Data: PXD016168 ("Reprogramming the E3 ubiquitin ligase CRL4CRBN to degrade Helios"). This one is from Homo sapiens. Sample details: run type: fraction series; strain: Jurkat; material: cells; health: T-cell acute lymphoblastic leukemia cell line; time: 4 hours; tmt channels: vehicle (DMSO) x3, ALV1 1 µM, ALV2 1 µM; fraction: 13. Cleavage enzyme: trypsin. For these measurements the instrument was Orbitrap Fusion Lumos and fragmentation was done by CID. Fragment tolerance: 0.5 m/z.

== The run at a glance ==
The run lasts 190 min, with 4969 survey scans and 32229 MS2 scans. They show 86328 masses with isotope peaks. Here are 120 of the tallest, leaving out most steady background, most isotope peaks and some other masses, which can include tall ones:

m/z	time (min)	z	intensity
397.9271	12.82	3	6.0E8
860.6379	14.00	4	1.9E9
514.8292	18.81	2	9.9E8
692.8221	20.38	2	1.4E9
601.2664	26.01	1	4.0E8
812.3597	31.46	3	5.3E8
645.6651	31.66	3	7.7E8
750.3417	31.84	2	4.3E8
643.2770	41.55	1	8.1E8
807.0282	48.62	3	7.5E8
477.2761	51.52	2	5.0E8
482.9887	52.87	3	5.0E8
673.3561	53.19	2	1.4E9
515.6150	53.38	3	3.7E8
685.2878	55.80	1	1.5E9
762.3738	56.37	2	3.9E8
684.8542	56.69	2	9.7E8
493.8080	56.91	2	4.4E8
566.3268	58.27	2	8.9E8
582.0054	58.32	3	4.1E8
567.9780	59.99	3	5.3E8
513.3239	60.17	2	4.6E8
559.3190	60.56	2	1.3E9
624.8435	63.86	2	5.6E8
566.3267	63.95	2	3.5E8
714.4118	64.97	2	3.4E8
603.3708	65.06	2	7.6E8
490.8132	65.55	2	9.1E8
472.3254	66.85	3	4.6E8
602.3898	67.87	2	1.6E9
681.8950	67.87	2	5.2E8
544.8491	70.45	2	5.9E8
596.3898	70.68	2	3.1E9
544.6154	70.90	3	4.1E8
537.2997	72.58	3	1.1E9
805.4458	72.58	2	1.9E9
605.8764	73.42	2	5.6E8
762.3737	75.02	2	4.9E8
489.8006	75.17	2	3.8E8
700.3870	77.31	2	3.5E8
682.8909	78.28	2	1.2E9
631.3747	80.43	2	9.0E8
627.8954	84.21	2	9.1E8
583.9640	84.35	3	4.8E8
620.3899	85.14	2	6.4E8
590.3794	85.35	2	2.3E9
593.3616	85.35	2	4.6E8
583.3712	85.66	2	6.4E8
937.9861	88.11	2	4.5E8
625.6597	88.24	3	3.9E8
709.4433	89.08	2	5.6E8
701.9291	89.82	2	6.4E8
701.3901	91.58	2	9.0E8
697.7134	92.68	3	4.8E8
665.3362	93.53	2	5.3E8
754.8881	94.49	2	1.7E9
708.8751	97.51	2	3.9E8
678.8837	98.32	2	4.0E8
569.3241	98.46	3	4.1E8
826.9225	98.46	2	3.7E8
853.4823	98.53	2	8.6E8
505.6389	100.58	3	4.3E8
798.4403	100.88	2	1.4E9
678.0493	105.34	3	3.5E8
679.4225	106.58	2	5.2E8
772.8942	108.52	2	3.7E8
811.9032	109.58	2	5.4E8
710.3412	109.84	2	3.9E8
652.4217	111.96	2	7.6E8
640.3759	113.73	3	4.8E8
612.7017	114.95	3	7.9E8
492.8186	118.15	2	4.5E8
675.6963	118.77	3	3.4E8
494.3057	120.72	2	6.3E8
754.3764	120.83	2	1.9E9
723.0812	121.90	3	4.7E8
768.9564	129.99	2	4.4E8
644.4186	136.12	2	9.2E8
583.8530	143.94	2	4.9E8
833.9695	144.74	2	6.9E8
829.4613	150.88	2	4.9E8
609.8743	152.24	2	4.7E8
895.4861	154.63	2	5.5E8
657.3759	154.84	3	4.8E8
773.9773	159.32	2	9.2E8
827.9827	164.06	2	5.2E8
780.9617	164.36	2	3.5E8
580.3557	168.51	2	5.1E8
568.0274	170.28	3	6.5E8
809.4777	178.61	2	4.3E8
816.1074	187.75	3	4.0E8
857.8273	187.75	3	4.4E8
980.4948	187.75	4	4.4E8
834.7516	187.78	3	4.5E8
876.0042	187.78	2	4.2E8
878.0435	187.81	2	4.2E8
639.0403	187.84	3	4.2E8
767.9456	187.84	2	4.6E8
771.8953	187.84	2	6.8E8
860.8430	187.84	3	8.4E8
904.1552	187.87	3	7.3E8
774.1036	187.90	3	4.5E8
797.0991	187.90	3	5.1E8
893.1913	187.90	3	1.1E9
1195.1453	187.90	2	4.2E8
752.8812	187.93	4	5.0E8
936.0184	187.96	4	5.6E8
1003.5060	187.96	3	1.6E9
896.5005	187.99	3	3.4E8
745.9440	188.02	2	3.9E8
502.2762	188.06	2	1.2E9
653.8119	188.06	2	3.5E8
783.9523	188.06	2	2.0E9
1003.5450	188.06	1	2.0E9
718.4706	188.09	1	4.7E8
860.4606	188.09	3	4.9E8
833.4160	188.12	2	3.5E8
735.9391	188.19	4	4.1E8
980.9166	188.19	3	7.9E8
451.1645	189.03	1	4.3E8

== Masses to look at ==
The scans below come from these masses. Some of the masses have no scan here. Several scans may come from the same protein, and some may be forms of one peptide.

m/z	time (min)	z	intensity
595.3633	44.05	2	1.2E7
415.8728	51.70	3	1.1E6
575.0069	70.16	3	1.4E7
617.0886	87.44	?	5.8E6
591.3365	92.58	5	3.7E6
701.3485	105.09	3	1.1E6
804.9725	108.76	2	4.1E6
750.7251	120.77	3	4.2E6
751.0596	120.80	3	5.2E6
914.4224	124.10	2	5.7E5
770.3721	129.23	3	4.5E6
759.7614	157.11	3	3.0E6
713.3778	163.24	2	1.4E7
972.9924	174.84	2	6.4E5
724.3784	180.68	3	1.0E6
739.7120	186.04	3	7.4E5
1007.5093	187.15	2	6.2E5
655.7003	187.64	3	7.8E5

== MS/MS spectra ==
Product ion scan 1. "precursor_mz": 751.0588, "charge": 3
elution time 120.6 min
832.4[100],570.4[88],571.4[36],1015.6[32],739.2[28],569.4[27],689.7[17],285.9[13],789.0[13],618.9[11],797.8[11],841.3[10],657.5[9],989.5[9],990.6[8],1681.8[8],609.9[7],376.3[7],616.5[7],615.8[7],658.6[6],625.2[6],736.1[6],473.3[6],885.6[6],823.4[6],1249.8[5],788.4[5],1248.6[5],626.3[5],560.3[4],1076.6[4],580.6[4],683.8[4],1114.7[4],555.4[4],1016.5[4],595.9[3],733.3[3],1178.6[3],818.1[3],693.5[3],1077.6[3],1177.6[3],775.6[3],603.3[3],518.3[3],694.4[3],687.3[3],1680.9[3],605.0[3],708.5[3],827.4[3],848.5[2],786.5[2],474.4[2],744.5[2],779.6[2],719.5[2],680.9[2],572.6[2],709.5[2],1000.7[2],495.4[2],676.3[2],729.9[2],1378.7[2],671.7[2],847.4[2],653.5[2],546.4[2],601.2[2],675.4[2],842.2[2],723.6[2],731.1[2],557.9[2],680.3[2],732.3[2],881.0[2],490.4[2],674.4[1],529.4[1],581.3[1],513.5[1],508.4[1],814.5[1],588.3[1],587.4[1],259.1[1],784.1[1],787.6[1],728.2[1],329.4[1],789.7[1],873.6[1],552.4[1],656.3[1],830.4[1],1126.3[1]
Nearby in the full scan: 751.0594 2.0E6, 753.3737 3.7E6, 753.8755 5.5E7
Assignments: y1 at 376.3; y2 at 473.3; y3 at 570.4; y3++ at 285.9; y4 at 657.5; y5 at 744.5; b3 at 603.3; b7 at 989.5; b8 at 1076.6; b9 at 1177.6; b10 at 1248.6; b11++ at 689.7; b13++ at 797.8; b14 at 1680.9; b14++ at 841.3; b10-H2O++ at 615.8; b13-H2O++ at 788.4; y2 iso1 at 474.4; y3 iso1 at 571.4; b8 iso1 at 1077.6
Assignment: [TMT6plex]-MEIGDTLSTAEESSPPK[TMT6plex] picked at isotope +1, probability 0.99

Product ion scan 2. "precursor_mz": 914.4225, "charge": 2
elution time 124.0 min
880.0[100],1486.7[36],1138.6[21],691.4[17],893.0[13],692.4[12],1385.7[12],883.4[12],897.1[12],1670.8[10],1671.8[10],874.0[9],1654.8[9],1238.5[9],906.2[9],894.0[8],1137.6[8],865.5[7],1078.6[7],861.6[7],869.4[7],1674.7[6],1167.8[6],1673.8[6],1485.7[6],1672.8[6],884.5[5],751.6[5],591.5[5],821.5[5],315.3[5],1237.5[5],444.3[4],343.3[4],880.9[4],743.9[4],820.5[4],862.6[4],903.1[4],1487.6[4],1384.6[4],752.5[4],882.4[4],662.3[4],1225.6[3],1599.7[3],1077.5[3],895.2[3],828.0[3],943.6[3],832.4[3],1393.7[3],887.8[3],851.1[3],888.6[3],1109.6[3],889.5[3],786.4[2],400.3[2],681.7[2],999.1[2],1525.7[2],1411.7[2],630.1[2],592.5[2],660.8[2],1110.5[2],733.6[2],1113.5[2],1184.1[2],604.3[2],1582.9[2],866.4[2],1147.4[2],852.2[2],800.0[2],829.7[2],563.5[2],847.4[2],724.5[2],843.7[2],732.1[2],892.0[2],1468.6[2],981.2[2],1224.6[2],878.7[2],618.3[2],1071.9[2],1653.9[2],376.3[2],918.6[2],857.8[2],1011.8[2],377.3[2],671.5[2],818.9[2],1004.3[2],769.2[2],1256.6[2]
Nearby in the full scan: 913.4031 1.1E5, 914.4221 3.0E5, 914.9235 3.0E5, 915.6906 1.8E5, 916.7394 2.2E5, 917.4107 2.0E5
Assignments: y4 at 604.3; y5 at 691.4; y6 at 820.5; y8 at 1077.5; y9 at 1237.5; y10 at 1384.6; y11 at 1485.7; b1 at 343.3; b2 at 444.3; b3 at 591.5; b4 at 751.6; b7 at 1137.6; b8 at 1224.6; y3-H2O at 400.3; b4-H2O at 733.6; a1 at 315.3; a5 at 883.4; a7 at 1109.6; b3 iso1 at 592.5
Assignment: [TMT6plex]-ITFC[Carbamidomethyl]C[Carbamidomethyl]PESWNER, probability 0.99

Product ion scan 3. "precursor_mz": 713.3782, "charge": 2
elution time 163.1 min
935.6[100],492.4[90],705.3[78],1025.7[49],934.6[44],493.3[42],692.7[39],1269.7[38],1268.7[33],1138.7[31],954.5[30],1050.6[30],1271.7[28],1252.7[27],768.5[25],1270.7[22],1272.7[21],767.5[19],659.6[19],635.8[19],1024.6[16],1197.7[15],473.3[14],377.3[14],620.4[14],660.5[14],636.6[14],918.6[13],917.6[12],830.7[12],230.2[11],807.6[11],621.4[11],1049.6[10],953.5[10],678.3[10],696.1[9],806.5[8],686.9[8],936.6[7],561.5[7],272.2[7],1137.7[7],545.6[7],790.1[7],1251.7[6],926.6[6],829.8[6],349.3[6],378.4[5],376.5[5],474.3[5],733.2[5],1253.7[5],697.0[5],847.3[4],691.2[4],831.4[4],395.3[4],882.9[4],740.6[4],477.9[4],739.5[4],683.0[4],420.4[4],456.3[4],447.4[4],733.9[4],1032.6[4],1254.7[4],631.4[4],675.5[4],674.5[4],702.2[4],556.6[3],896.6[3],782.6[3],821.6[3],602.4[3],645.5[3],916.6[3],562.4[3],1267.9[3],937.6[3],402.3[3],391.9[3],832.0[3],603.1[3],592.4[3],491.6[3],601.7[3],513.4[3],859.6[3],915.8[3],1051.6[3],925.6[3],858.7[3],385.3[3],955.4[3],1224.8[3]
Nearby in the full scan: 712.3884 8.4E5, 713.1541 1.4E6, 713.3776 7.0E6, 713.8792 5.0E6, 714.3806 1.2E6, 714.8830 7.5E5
Assignments: y3 at 402.3; y4 at 473.3; y5 at 659.6; y6 at 806.5; y7 at 934.6; y8 at 1049.6; b1 at 377.3; b2 at 492.4; b3 at 620.4; b4 at 767.5; b5 at 953.5; b6 at 1024.6; b7 at 1137.7; b8 at 1251.7; y2-NH3 at 272.2; y7-H2O at 916.6; y7-NH3 at 917.6; y8-NH3 at 1032.6; b3-H2O at 602.4; b5-H2O at 935.6; a1 at 349.3; a3 at 592.4; a4 at 739.5; a5 at 925.6; prec-NH3++ at 705.3; b1 iso1 at 378.4
Assignment: [TMT6plex]-FDQFWAINR, probability 0.99

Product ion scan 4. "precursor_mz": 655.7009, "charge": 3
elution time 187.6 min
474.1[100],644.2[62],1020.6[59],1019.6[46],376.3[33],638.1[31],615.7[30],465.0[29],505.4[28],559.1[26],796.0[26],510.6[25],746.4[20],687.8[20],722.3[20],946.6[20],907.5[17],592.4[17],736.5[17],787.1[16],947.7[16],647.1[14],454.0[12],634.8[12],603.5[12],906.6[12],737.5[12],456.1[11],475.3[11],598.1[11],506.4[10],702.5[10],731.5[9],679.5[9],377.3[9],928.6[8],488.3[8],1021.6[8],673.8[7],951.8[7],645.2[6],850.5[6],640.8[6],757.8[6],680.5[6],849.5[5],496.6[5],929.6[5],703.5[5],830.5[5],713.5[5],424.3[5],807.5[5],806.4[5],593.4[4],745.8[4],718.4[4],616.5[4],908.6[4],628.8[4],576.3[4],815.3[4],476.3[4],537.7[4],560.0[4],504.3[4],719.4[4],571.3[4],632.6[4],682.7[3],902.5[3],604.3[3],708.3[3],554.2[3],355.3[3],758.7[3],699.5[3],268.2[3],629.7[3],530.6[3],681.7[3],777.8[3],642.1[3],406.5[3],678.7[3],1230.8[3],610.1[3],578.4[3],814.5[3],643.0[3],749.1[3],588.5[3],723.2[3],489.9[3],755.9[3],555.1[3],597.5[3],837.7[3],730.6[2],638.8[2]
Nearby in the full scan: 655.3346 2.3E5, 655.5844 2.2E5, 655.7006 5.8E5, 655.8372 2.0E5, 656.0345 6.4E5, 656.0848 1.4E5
Assignments: y1 at 376.3; y2 at 505.4; y3 at 592.4; y4 at 679.5; y5 at 736.5; y7 at 946.6; y7++ at 474.1; b4 at 702.5; b6 at 906.6; b6++ at 454.0; b7 at 1019.6; b7++ at 510.6; b9++ at 615.7; b10++ at 644.2; b11++ at 687.8; y2-NH3 at 488.3; y5-H2O at 718.4; y7-H2O++ at 465.0; y9++ or b8++ at 559.1; y1 iso1 at 377.3; y2 iso1 at 506.4; y3 iso1 at 593.4; b4 iso1 at 703.5
Assignment: [TMT6plex]-AWQSFGLPLGSSEK[TMT6plex], probability 0.99

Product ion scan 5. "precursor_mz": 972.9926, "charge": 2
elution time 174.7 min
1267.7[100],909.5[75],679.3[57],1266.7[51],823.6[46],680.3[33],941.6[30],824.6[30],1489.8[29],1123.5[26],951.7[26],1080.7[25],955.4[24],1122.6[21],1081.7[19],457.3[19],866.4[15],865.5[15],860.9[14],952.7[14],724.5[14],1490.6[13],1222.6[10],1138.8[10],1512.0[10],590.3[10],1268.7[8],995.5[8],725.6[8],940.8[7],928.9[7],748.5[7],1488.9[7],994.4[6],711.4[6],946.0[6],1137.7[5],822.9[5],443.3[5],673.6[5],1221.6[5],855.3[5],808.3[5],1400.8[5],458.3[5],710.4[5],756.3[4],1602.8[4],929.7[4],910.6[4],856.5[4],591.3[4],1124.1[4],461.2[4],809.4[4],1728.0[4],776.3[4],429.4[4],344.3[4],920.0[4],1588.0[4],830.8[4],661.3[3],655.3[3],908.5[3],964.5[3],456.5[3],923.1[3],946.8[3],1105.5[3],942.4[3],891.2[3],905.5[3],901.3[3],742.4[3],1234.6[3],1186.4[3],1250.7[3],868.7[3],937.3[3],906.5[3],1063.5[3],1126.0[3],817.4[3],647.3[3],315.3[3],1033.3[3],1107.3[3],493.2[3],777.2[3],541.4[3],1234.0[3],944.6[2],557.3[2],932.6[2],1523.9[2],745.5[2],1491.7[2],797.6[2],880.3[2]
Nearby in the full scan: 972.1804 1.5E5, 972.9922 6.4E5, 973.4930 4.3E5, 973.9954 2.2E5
Assignments: y6 at 679.3; y7 at 808.3; y8 at 865.5; y9 at 994.4; y10 at 1122.6; y11 at 1221.6; y14 at 1488.9; b1 at 344.3; b2 at 457.3; b5 at 724.5; b6 at 823.6; b7 at 951.7; b8 at 1080.7; b9 at 1137.7; b10 at 1266.7; y6-H2O at 661.3; y10-NH3 at 1105.5; a2 at 429.4; b2 iso1 at 458.3; y6 iso1 at 680.3; b5 iso1 at 725.6; b6 iso1 at 824.6; b7 iso1 at 952.7; b8 iso1 at 1081.7
Assignment: [TMT6plex]-NLPGLVQEGEPFSEEA, probability 0.99

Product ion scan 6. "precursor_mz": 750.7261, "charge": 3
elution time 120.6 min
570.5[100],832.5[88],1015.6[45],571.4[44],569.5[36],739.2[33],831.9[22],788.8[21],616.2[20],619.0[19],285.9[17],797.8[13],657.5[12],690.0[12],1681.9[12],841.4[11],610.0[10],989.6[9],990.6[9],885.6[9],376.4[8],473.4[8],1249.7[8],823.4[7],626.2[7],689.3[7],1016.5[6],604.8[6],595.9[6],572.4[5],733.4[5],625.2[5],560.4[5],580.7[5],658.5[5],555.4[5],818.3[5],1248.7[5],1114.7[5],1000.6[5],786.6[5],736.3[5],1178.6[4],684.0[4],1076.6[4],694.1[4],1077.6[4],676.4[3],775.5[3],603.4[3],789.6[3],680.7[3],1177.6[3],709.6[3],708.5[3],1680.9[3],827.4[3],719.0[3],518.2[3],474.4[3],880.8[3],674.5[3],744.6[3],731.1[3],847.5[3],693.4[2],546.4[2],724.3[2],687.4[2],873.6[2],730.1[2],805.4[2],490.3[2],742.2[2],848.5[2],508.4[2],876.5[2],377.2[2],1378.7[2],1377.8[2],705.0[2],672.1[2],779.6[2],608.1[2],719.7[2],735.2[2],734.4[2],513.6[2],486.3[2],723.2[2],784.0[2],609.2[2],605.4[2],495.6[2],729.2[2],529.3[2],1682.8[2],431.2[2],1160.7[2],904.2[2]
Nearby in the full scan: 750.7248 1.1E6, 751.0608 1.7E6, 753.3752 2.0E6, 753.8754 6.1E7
Assignments: y1 at 376.4; y2 at 473.4; y3 at 570.5; y3++ at 285.9; y4 at 657.5; y5 at 744.6; y6 at 873.6; b2 at 490.3; b3 at 603.4; b5 at 775.5; b6 at 876.5; b7 at 989.6; b8 at 1076.6; b9 at 1177.6; b10 at 1248.7; b11 at 1377.8; b13++ at 797.8; b14 at 1680.9; b14++ at 841.4; b10-H2O++ at 616.2; b13-H2O++ at 788.8; b14-H2O++ at 831.9; y1 iso1 at 377.2; y2 iso1 at 474.4; y3 iso1 at 571.4; y4 iso1 at 658.5; b11 iso1 at 1378.7
Assignment: [TMT6plex]-MEIGDTLSTAEESSPPK[TMT6plex], probability 0.99

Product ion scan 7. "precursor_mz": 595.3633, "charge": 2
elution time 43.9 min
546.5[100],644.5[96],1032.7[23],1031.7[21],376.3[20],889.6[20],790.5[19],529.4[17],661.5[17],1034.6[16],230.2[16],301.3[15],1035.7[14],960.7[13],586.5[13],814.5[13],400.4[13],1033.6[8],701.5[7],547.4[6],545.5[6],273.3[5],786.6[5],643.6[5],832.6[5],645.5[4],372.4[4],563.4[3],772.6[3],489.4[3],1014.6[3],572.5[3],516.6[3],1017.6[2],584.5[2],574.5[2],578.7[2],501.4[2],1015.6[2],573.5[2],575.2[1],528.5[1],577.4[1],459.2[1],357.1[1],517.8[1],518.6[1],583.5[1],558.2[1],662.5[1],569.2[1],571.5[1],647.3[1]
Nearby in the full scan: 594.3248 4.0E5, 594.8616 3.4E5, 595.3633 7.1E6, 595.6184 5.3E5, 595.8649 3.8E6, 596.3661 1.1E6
Assignments: y1 at 376.3; y2 at 489.4; y3 at 546.5; y4 at 661.5; y5 at 790.5; y6 at 889.6; b1 at 301.3; b2 at 400.4; b3 at 529.4; b4 at 644.5; b5 at 701.5; b6 at 814.5; y4-H2O at 643.6; y5-H2O at 772.6; a1 at 273.3; a2 at 372.4; a3 at 501.4; a6 at 786.6; prec-H2O++ at 586.5; y3 iso1 at 547.4; b4 iso1 at 645.5; y4 iso1 at 662.5
Assignment: [TMT6plex]-AVEDGIK[TMT6plex], probability 0.99

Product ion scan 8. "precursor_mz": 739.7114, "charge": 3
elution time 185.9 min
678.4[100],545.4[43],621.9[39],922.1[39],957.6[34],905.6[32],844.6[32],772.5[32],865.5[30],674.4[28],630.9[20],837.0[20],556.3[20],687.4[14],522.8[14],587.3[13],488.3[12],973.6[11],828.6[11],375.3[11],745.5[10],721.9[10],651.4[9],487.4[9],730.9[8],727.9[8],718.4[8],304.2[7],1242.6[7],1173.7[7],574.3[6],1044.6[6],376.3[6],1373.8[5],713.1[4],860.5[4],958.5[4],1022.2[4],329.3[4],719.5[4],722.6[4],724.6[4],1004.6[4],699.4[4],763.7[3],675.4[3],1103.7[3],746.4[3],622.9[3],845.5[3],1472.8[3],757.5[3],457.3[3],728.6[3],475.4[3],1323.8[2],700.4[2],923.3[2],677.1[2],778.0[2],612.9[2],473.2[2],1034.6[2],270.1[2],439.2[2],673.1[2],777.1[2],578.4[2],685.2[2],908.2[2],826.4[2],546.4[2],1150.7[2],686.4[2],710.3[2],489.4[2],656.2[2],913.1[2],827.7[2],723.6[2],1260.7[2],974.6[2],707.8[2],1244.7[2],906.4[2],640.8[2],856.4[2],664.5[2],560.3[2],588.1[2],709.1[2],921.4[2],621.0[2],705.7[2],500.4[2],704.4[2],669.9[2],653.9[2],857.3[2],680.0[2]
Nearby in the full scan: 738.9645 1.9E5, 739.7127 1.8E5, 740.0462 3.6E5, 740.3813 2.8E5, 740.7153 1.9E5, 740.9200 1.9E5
Assignments: y2 at 304.2; y3 at 375.3; y4 at 488.3; y5 at 545.4; y6 at 674.4; y7 at 745.5; y8 at 844.6; y10++ at 522.8; y12 at 1244.7; b6 at 860.5; b7 at 973.6; b7++ at 487.4; b10++ at 630.9; b11 at 1373.8; b11++ at 687.4; b12 at 1472.8; b13++ at 772.5; b14++ at 837.0; b15++ at 865.5; b16++ at 922.1; b18++ at 1022.2; y8-H2O at 826.4; b10-H2O at 1242.6; b10-H2O++ at 621.9; b11-H2O++ at 678.4; a5 at 718.4; y11++ or b9++ at 587.3; y9 or b17++ at 957.6; y4 iso1 at 489.4; y5 iso1 at 546.4; y6 iso1 at 675.4; y8 iso1 at 845.5; b7 iso1 at 974.6
Assignment: [TMT6plex]-DTNGENIAESLVAEGLAT[Formyl]R, probability 0.90

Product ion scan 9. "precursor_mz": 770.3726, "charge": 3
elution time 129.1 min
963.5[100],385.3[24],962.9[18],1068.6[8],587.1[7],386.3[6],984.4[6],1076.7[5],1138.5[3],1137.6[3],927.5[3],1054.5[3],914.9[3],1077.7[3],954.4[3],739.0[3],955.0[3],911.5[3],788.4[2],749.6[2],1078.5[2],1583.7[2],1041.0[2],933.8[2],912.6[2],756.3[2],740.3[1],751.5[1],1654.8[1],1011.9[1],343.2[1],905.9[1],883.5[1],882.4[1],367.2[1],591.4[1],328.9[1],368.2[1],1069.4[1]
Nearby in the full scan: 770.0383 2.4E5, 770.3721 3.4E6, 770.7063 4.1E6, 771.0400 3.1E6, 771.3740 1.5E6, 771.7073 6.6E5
Compared with scan 2, the neutral mass is about 481.27 Da heavier. Recurring here: that scan's b1, b3 and b7.
Assignments: y3 at 385.3; y9++ at 587.1; b1 at 343.2; b3 at 591.4; b5 at 911.5; b7 at 1137.6; b13++ at 962.9; y3 iso1 at 386.3; b5 iso1 at 912.6
Assignment: [TMT6plex]-ITFC[Carbamidomethyl]C[Carbamidomethyl]PESWNERDPIR, probability 0.99

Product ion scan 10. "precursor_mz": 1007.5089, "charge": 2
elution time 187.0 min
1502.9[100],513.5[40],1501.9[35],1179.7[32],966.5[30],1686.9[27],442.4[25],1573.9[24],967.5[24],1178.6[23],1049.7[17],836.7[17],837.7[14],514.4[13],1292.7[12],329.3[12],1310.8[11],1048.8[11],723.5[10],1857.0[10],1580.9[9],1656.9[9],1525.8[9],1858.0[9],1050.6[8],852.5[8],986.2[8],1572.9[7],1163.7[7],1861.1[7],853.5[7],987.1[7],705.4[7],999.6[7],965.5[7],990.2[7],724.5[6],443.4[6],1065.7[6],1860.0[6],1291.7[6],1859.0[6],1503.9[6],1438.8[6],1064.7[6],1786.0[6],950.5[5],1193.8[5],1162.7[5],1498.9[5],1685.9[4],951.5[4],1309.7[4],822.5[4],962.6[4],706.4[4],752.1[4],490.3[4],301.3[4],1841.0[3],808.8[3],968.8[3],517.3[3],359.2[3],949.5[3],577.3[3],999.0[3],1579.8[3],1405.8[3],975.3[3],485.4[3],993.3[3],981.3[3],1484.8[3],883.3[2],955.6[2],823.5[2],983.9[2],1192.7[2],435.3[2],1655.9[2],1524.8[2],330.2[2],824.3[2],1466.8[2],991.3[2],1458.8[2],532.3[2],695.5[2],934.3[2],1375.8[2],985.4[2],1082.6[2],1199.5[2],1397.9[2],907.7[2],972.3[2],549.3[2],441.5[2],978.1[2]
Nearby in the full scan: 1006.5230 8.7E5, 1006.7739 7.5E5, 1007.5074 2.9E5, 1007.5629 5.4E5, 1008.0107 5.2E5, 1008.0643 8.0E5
Assignments: y3 at 435.3; y6 at 822.5; y7 at 950.5; y8 at 1049.7; y9 at 1162.7; y10 at 1309.7; y12 at 1524.8; y13 at 1655.9; b1 at 359.2; b2 at 490.3; b3 at 577.3; b4 at 705.4; b5 at 852.5; b6 at 965.5; b7 at 1064.7; b8 at 1192.7; b11 at 1579.8; y4-NH3 at 532.3; y10-NH3 at 1292.7; b4 iso1 at 706.4; y6 iso1 at 823.5; y8 iso1 at 1050.6
Assignment: [TMT6plex]-EMSQFIVQC[Carbamidomethyl]LNPYR, probability 0.90

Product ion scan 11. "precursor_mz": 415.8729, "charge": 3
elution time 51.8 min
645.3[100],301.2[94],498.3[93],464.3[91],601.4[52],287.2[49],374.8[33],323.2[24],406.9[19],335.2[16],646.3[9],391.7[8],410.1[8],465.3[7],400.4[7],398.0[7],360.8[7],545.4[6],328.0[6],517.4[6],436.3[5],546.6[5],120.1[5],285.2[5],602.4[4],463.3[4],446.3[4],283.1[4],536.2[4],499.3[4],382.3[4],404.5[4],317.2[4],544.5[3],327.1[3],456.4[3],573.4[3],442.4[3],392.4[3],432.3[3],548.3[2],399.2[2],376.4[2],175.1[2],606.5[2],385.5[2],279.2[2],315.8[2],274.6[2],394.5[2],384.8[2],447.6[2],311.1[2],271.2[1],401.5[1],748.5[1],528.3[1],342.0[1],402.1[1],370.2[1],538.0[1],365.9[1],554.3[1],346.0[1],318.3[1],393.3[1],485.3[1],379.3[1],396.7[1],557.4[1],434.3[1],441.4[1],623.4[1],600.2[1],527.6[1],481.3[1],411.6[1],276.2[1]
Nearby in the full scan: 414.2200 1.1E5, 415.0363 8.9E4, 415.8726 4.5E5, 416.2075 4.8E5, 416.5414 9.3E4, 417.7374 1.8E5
Assignments: y1 at 175.1; y2 at 335.2; y3 at 498.3; y4 at 645.3; y4++ at 323.2; y5++ at 391.7; b2 at 464.3; b3 at 601.4; b3++ at 301.2; b4++ at 374.8; b2-H2O at 446.3; a2 at 436.3; a3 at 573.4; Imm-F at 120.1; y3 iso1 at 499.3; b3 iso1 at 602.4; y4 iso1 at 646.3
Assignment: [TMT6plex]-SFHFYC[Carbamidomethyl]R, probability 0.99

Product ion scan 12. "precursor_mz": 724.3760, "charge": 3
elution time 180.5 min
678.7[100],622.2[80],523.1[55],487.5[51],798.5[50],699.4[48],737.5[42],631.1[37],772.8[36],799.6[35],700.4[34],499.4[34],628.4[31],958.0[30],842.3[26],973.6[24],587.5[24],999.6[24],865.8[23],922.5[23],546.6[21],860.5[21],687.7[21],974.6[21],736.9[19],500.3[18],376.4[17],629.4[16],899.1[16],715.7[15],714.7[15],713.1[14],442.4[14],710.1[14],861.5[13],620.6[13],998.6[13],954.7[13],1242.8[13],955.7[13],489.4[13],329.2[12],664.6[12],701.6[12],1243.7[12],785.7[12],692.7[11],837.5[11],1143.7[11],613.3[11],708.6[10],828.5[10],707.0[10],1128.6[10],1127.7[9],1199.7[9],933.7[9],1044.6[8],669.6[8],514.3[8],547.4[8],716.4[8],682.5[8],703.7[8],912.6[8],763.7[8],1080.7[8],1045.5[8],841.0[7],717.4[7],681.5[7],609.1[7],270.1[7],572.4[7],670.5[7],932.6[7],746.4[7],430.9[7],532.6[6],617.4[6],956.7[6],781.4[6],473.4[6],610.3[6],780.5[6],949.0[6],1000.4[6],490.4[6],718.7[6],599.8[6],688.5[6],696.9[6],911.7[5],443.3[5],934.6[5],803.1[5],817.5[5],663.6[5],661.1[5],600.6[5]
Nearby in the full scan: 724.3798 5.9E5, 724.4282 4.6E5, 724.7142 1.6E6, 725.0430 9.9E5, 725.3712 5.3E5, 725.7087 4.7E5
Against scan 8, this peptide measures about 46.01 Da lighter. Recurring here: that scan's b6, b7, b7++, b10++, b11++ and b13++. Shifted by that mass: that scan's y3 to 329.2, y4 to 442.4, y5 to 499.4, y6 to 628.4, y7 to 699.4.
Assignments: y3 at 329.2; y4 at 442.4; y5 at 499.4; y6 at 628.4; y7 at 699.4; y8 at 798.5; y9 at 911.7; y10 at 998.6; y11 at 1127.7; y12++ at 599.8; b4 at 617.4; b5 at 746.4; b6 at 860.5; b7 at 973.6; b7++ at 487.5; b8 at 1044.6; b9++ at 587.5; b10++ at 631.1; b11++ at 687.7; b12++ at 736.9; b13++ at 772.8; y7-H2O at 681.5; y7-NH3 at 682.5; y8-H2O at 780.5; y4 iso1 at 443.3; y6 iso1 at 629.4; b6 iso1 at 861.5
Assignment: [TMT6plex]-DTNGENIAESLVAEGLAT[Dehydrated]R, probability 0.80

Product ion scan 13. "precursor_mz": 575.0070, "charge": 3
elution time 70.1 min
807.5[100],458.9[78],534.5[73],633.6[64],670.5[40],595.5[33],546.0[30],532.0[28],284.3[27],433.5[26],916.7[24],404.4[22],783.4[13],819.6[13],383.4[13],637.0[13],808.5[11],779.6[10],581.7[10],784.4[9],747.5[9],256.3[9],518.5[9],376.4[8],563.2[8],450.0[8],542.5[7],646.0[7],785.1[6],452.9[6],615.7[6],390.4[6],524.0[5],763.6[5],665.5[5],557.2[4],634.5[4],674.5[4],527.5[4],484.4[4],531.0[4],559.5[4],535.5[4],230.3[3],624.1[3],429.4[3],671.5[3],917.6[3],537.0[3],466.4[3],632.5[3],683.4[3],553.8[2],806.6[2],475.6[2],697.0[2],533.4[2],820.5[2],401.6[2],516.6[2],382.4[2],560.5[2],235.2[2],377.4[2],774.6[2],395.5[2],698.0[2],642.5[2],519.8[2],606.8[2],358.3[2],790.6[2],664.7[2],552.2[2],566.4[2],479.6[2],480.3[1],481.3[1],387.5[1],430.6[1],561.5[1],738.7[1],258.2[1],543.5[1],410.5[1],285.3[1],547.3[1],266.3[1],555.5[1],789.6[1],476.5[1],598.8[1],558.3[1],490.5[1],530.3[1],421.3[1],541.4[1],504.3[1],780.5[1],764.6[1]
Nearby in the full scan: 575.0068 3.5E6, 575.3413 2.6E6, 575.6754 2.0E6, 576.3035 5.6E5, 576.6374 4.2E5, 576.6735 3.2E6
Assignments: y1 at 376.4; y2 at 433.5; y3 at 534.5; y4 at 633.6; y5 at 819.6; y6 at 916.7; y6++ at 458.9; y7++ at 527.5; y10++ at 683.4; b2 at 429.4; b3 at 542.5; b4 at 670.5; b5 at 807.5; b5++ at 404.4; b6++ at 452.9; b7++ at 546.0; b8++ at 595.5; b9++ at 646.0; y7-H2O++ at 518.5; b9-H2O++ at 637.0; y6-H2O++ or y10-H2O+++ at 450.0; y1 iso1 at 377.4; y3 iso1 at 535.5; b3 iso1 at 543.5; y4 iso1 at 634.5; b4 iso1 at 671.5; b5 iso1 at 808.5; y5 iso1 at 820.5; y6 iso1 at 917.6
Assignment: [TMT6plex]-QALQHPWVTGK[TMT6plex], probability 0.99

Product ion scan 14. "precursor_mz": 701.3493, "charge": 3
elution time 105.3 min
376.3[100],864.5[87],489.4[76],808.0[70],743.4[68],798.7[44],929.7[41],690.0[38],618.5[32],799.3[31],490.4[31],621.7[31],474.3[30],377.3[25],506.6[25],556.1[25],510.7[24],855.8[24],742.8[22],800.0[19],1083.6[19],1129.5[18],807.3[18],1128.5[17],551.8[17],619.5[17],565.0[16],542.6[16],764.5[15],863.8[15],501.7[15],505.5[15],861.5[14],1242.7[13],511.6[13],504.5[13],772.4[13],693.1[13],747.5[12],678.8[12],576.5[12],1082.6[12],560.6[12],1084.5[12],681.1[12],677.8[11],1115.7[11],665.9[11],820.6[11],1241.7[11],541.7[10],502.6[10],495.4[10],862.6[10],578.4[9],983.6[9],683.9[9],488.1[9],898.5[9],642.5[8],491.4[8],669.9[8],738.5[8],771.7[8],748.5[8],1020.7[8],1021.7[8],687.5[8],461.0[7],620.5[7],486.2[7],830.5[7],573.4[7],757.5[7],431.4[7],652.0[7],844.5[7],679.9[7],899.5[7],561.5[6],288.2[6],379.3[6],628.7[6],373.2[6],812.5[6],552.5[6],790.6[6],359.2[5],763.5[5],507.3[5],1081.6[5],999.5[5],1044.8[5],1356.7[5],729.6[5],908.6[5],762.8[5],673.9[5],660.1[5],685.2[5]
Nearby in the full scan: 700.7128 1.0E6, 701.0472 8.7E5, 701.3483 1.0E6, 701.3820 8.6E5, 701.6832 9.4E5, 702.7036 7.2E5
Assignments: y1 at 376.3; y2 at 489.4; y3 at 618.5; y4 at 747.5; y5 at 861.5; y6++ at 488.1; y7++ at 552.5; b3 at 578.4; b4 at 738.5; b5 at 898.5; b6 at 999.5; b7 at 1128.5; b7++ at 565.0; b8 at 1241.7; b8++ at 621.7; b9++ at 678.8; b10++ at 742.8; b11++ at 807.3; b12++ at 863.8; y1-NH3 at 359.2; y4-H2O at 729.6; y5-NH3 at 844.5; b11-H2O++ at 798.7; y1 iso1 at 377.3; y2 iso1 at 490.4; y3 iso1 at 619.5; y5 iso1 at 862.6
Assignment: [TMT6plex]-NSFC[Carbamidomethyl]C[Carbamidomethyl]TELNEEIK[TMT6plex], probability 0.99

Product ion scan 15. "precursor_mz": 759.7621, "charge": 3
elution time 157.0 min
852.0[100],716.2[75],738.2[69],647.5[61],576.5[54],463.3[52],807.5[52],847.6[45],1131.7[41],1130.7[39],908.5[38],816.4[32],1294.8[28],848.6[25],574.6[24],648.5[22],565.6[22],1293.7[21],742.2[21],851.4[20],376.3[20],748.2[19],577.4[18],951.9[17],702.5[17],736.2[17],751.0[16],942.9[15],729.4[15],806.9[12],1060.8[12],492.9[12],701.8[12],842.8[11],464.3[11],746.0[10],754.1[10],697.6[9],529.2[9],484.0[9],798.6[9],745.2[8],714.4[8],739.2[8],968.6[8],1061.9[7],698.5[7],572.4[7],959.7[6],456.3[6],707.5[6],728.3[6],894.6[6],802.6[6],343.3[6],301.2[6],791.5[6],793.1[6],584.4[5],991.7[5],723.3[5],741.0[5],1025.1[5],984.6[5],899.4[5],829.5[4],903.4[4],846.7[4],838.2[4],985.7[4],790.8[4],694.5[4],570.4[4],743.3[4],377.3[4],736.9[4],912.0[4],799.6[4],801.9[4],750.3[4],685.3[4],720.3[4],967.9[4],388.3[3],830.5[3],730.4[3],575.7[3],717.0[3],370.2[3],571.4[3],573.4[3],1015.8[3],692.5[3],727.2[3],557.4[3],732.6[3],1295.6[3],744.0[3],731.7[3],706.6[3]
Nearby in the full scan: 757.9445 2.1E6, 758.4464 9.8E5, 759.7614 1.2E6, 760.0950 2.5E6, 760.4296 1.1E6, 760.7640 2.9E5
Assignments: y1 at 376.3; y2 at 463.3; y3 at 576.5; y4 at 647.5; y6 at 847.6; y7 at 984.6; y7++ at 492.9; y8++ at 574.6; b1 at 343.3; b2 at 456.3; b3 at 584.4; b4 at 697.6; b5 at 798.6; b8 at 1130.7; b9 at 1293.7; b10++ at 716.2; b12++ at 816.4; b13++ at 851.4; b14++ at 908.5; b15++ at 951.9; prec-H2O+++ at 754.1; y1 iso1 at 377.3; y2 iso1 at 464.3; y3 iso1 at 577.4; y4 iso1 at 648.5; b5 iso1 at 799.6; y6 iso1 at 848.6
Assignment: [TMT6plex]-IIQITC[Carbamidomethyl]GDYHSLALSK[TMT6plex], probability 0.99

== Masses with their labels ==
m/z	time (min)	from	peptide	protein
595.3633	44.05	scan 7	[TMT6plex]-AVEDGIK[TMT6plex]	CAMK4
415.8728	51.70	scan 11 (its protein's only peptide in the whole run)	[TMT6plex]-SFHFYC[Carbamidomethyl]R	ZBTB40 (rests on one peptide)
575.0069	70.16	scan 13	[TMT6plex]-QALQHPWVTGK[TMT6plex]	CAMK4
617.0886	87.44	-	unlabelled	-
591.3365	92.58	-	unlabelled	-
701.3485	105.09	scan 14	[TMT6plex]-NSFC[Carbamidomethyl]C[Carbamidomethyl]TELNEEIK[TMT6plex]	SETD2
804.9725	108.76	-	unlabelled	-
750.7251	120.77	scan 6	[TMT6plex]-MEIGDTLSTAEESSPPK[TMT6plex]	SETD2
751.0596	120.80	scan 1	[TMT6plex]-MEIGDTLSTAEESSPPK[TMT6plex] picked at isotope +1	SETD2
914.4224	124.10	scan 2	[TMT6plex]-ITFC[Carbamidomethyl]C[Carbamidomethyl]PESWNER	HERC5
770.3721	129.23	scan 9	[TMT6plex]-ITFC[Carbamidomethyl]C[Carbamidomethyl]PESWNERDPIR	HERC5
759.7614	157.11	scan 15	[TMT6plex]-IIQITC[Carbamidomethyl]GDYHSLALSK[TMT6plex]	HERC5
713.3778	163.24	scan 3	[TMT6plex]-FDQFWAINR	ATG5
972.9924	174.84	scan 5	[TMT6plex]-NLPGLVQEGEPFSEEA	SND1
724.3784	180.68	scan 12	[TMT6plex]-DTNGENIAESLVAEGLAT[Dehydrated]R (uncertain)	SND1, if the peptide is right
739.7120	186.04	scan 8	[TMT6plex]-DTNGENIAESLVAEGLAT[Formyl]R	SND1
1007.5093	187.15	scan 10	[TMT6plex]-EMSQFIVQC[Carbamidomethyl]LNPYR	SETD2
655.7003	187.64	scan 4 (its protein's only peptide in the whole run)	[TMT6plex]-AWQSFGLPLGSSEK[TMT6plex]	TET3 (rests on one peptide)

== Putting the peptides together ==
- Scans 1, 6, 10 and 14: 3 peptides of Histone-lysine N-methyltransferase SETD2 (SETD2, Q9BYW2). These scans cover residues 118-134, 571-583 and 2477-2490 of its 2564 residues.
- Scans 2, 9 and 15: 3 peptides of E3 ISG15--protein ligase HERC5 (HERC5, Q9UII4). These scans cover residues 140-155 and 975-990 of its 1024 residues.
- Scans 5 and 8: 2 peptides of Staphylococcal nuclease domain-containing protein 1 (SND1, Q7KZF4). These scans cover residues 117-135 and 566-581 of its 910 residues. Scan 12 may belong here too.
- Scans 7 and 13: 2 peptides of Calcium/calmodulin-dependent protein kinase type IV (CAMK4, Q16566). These scans cover residues 293-303 and 420-426 of its 473 residues.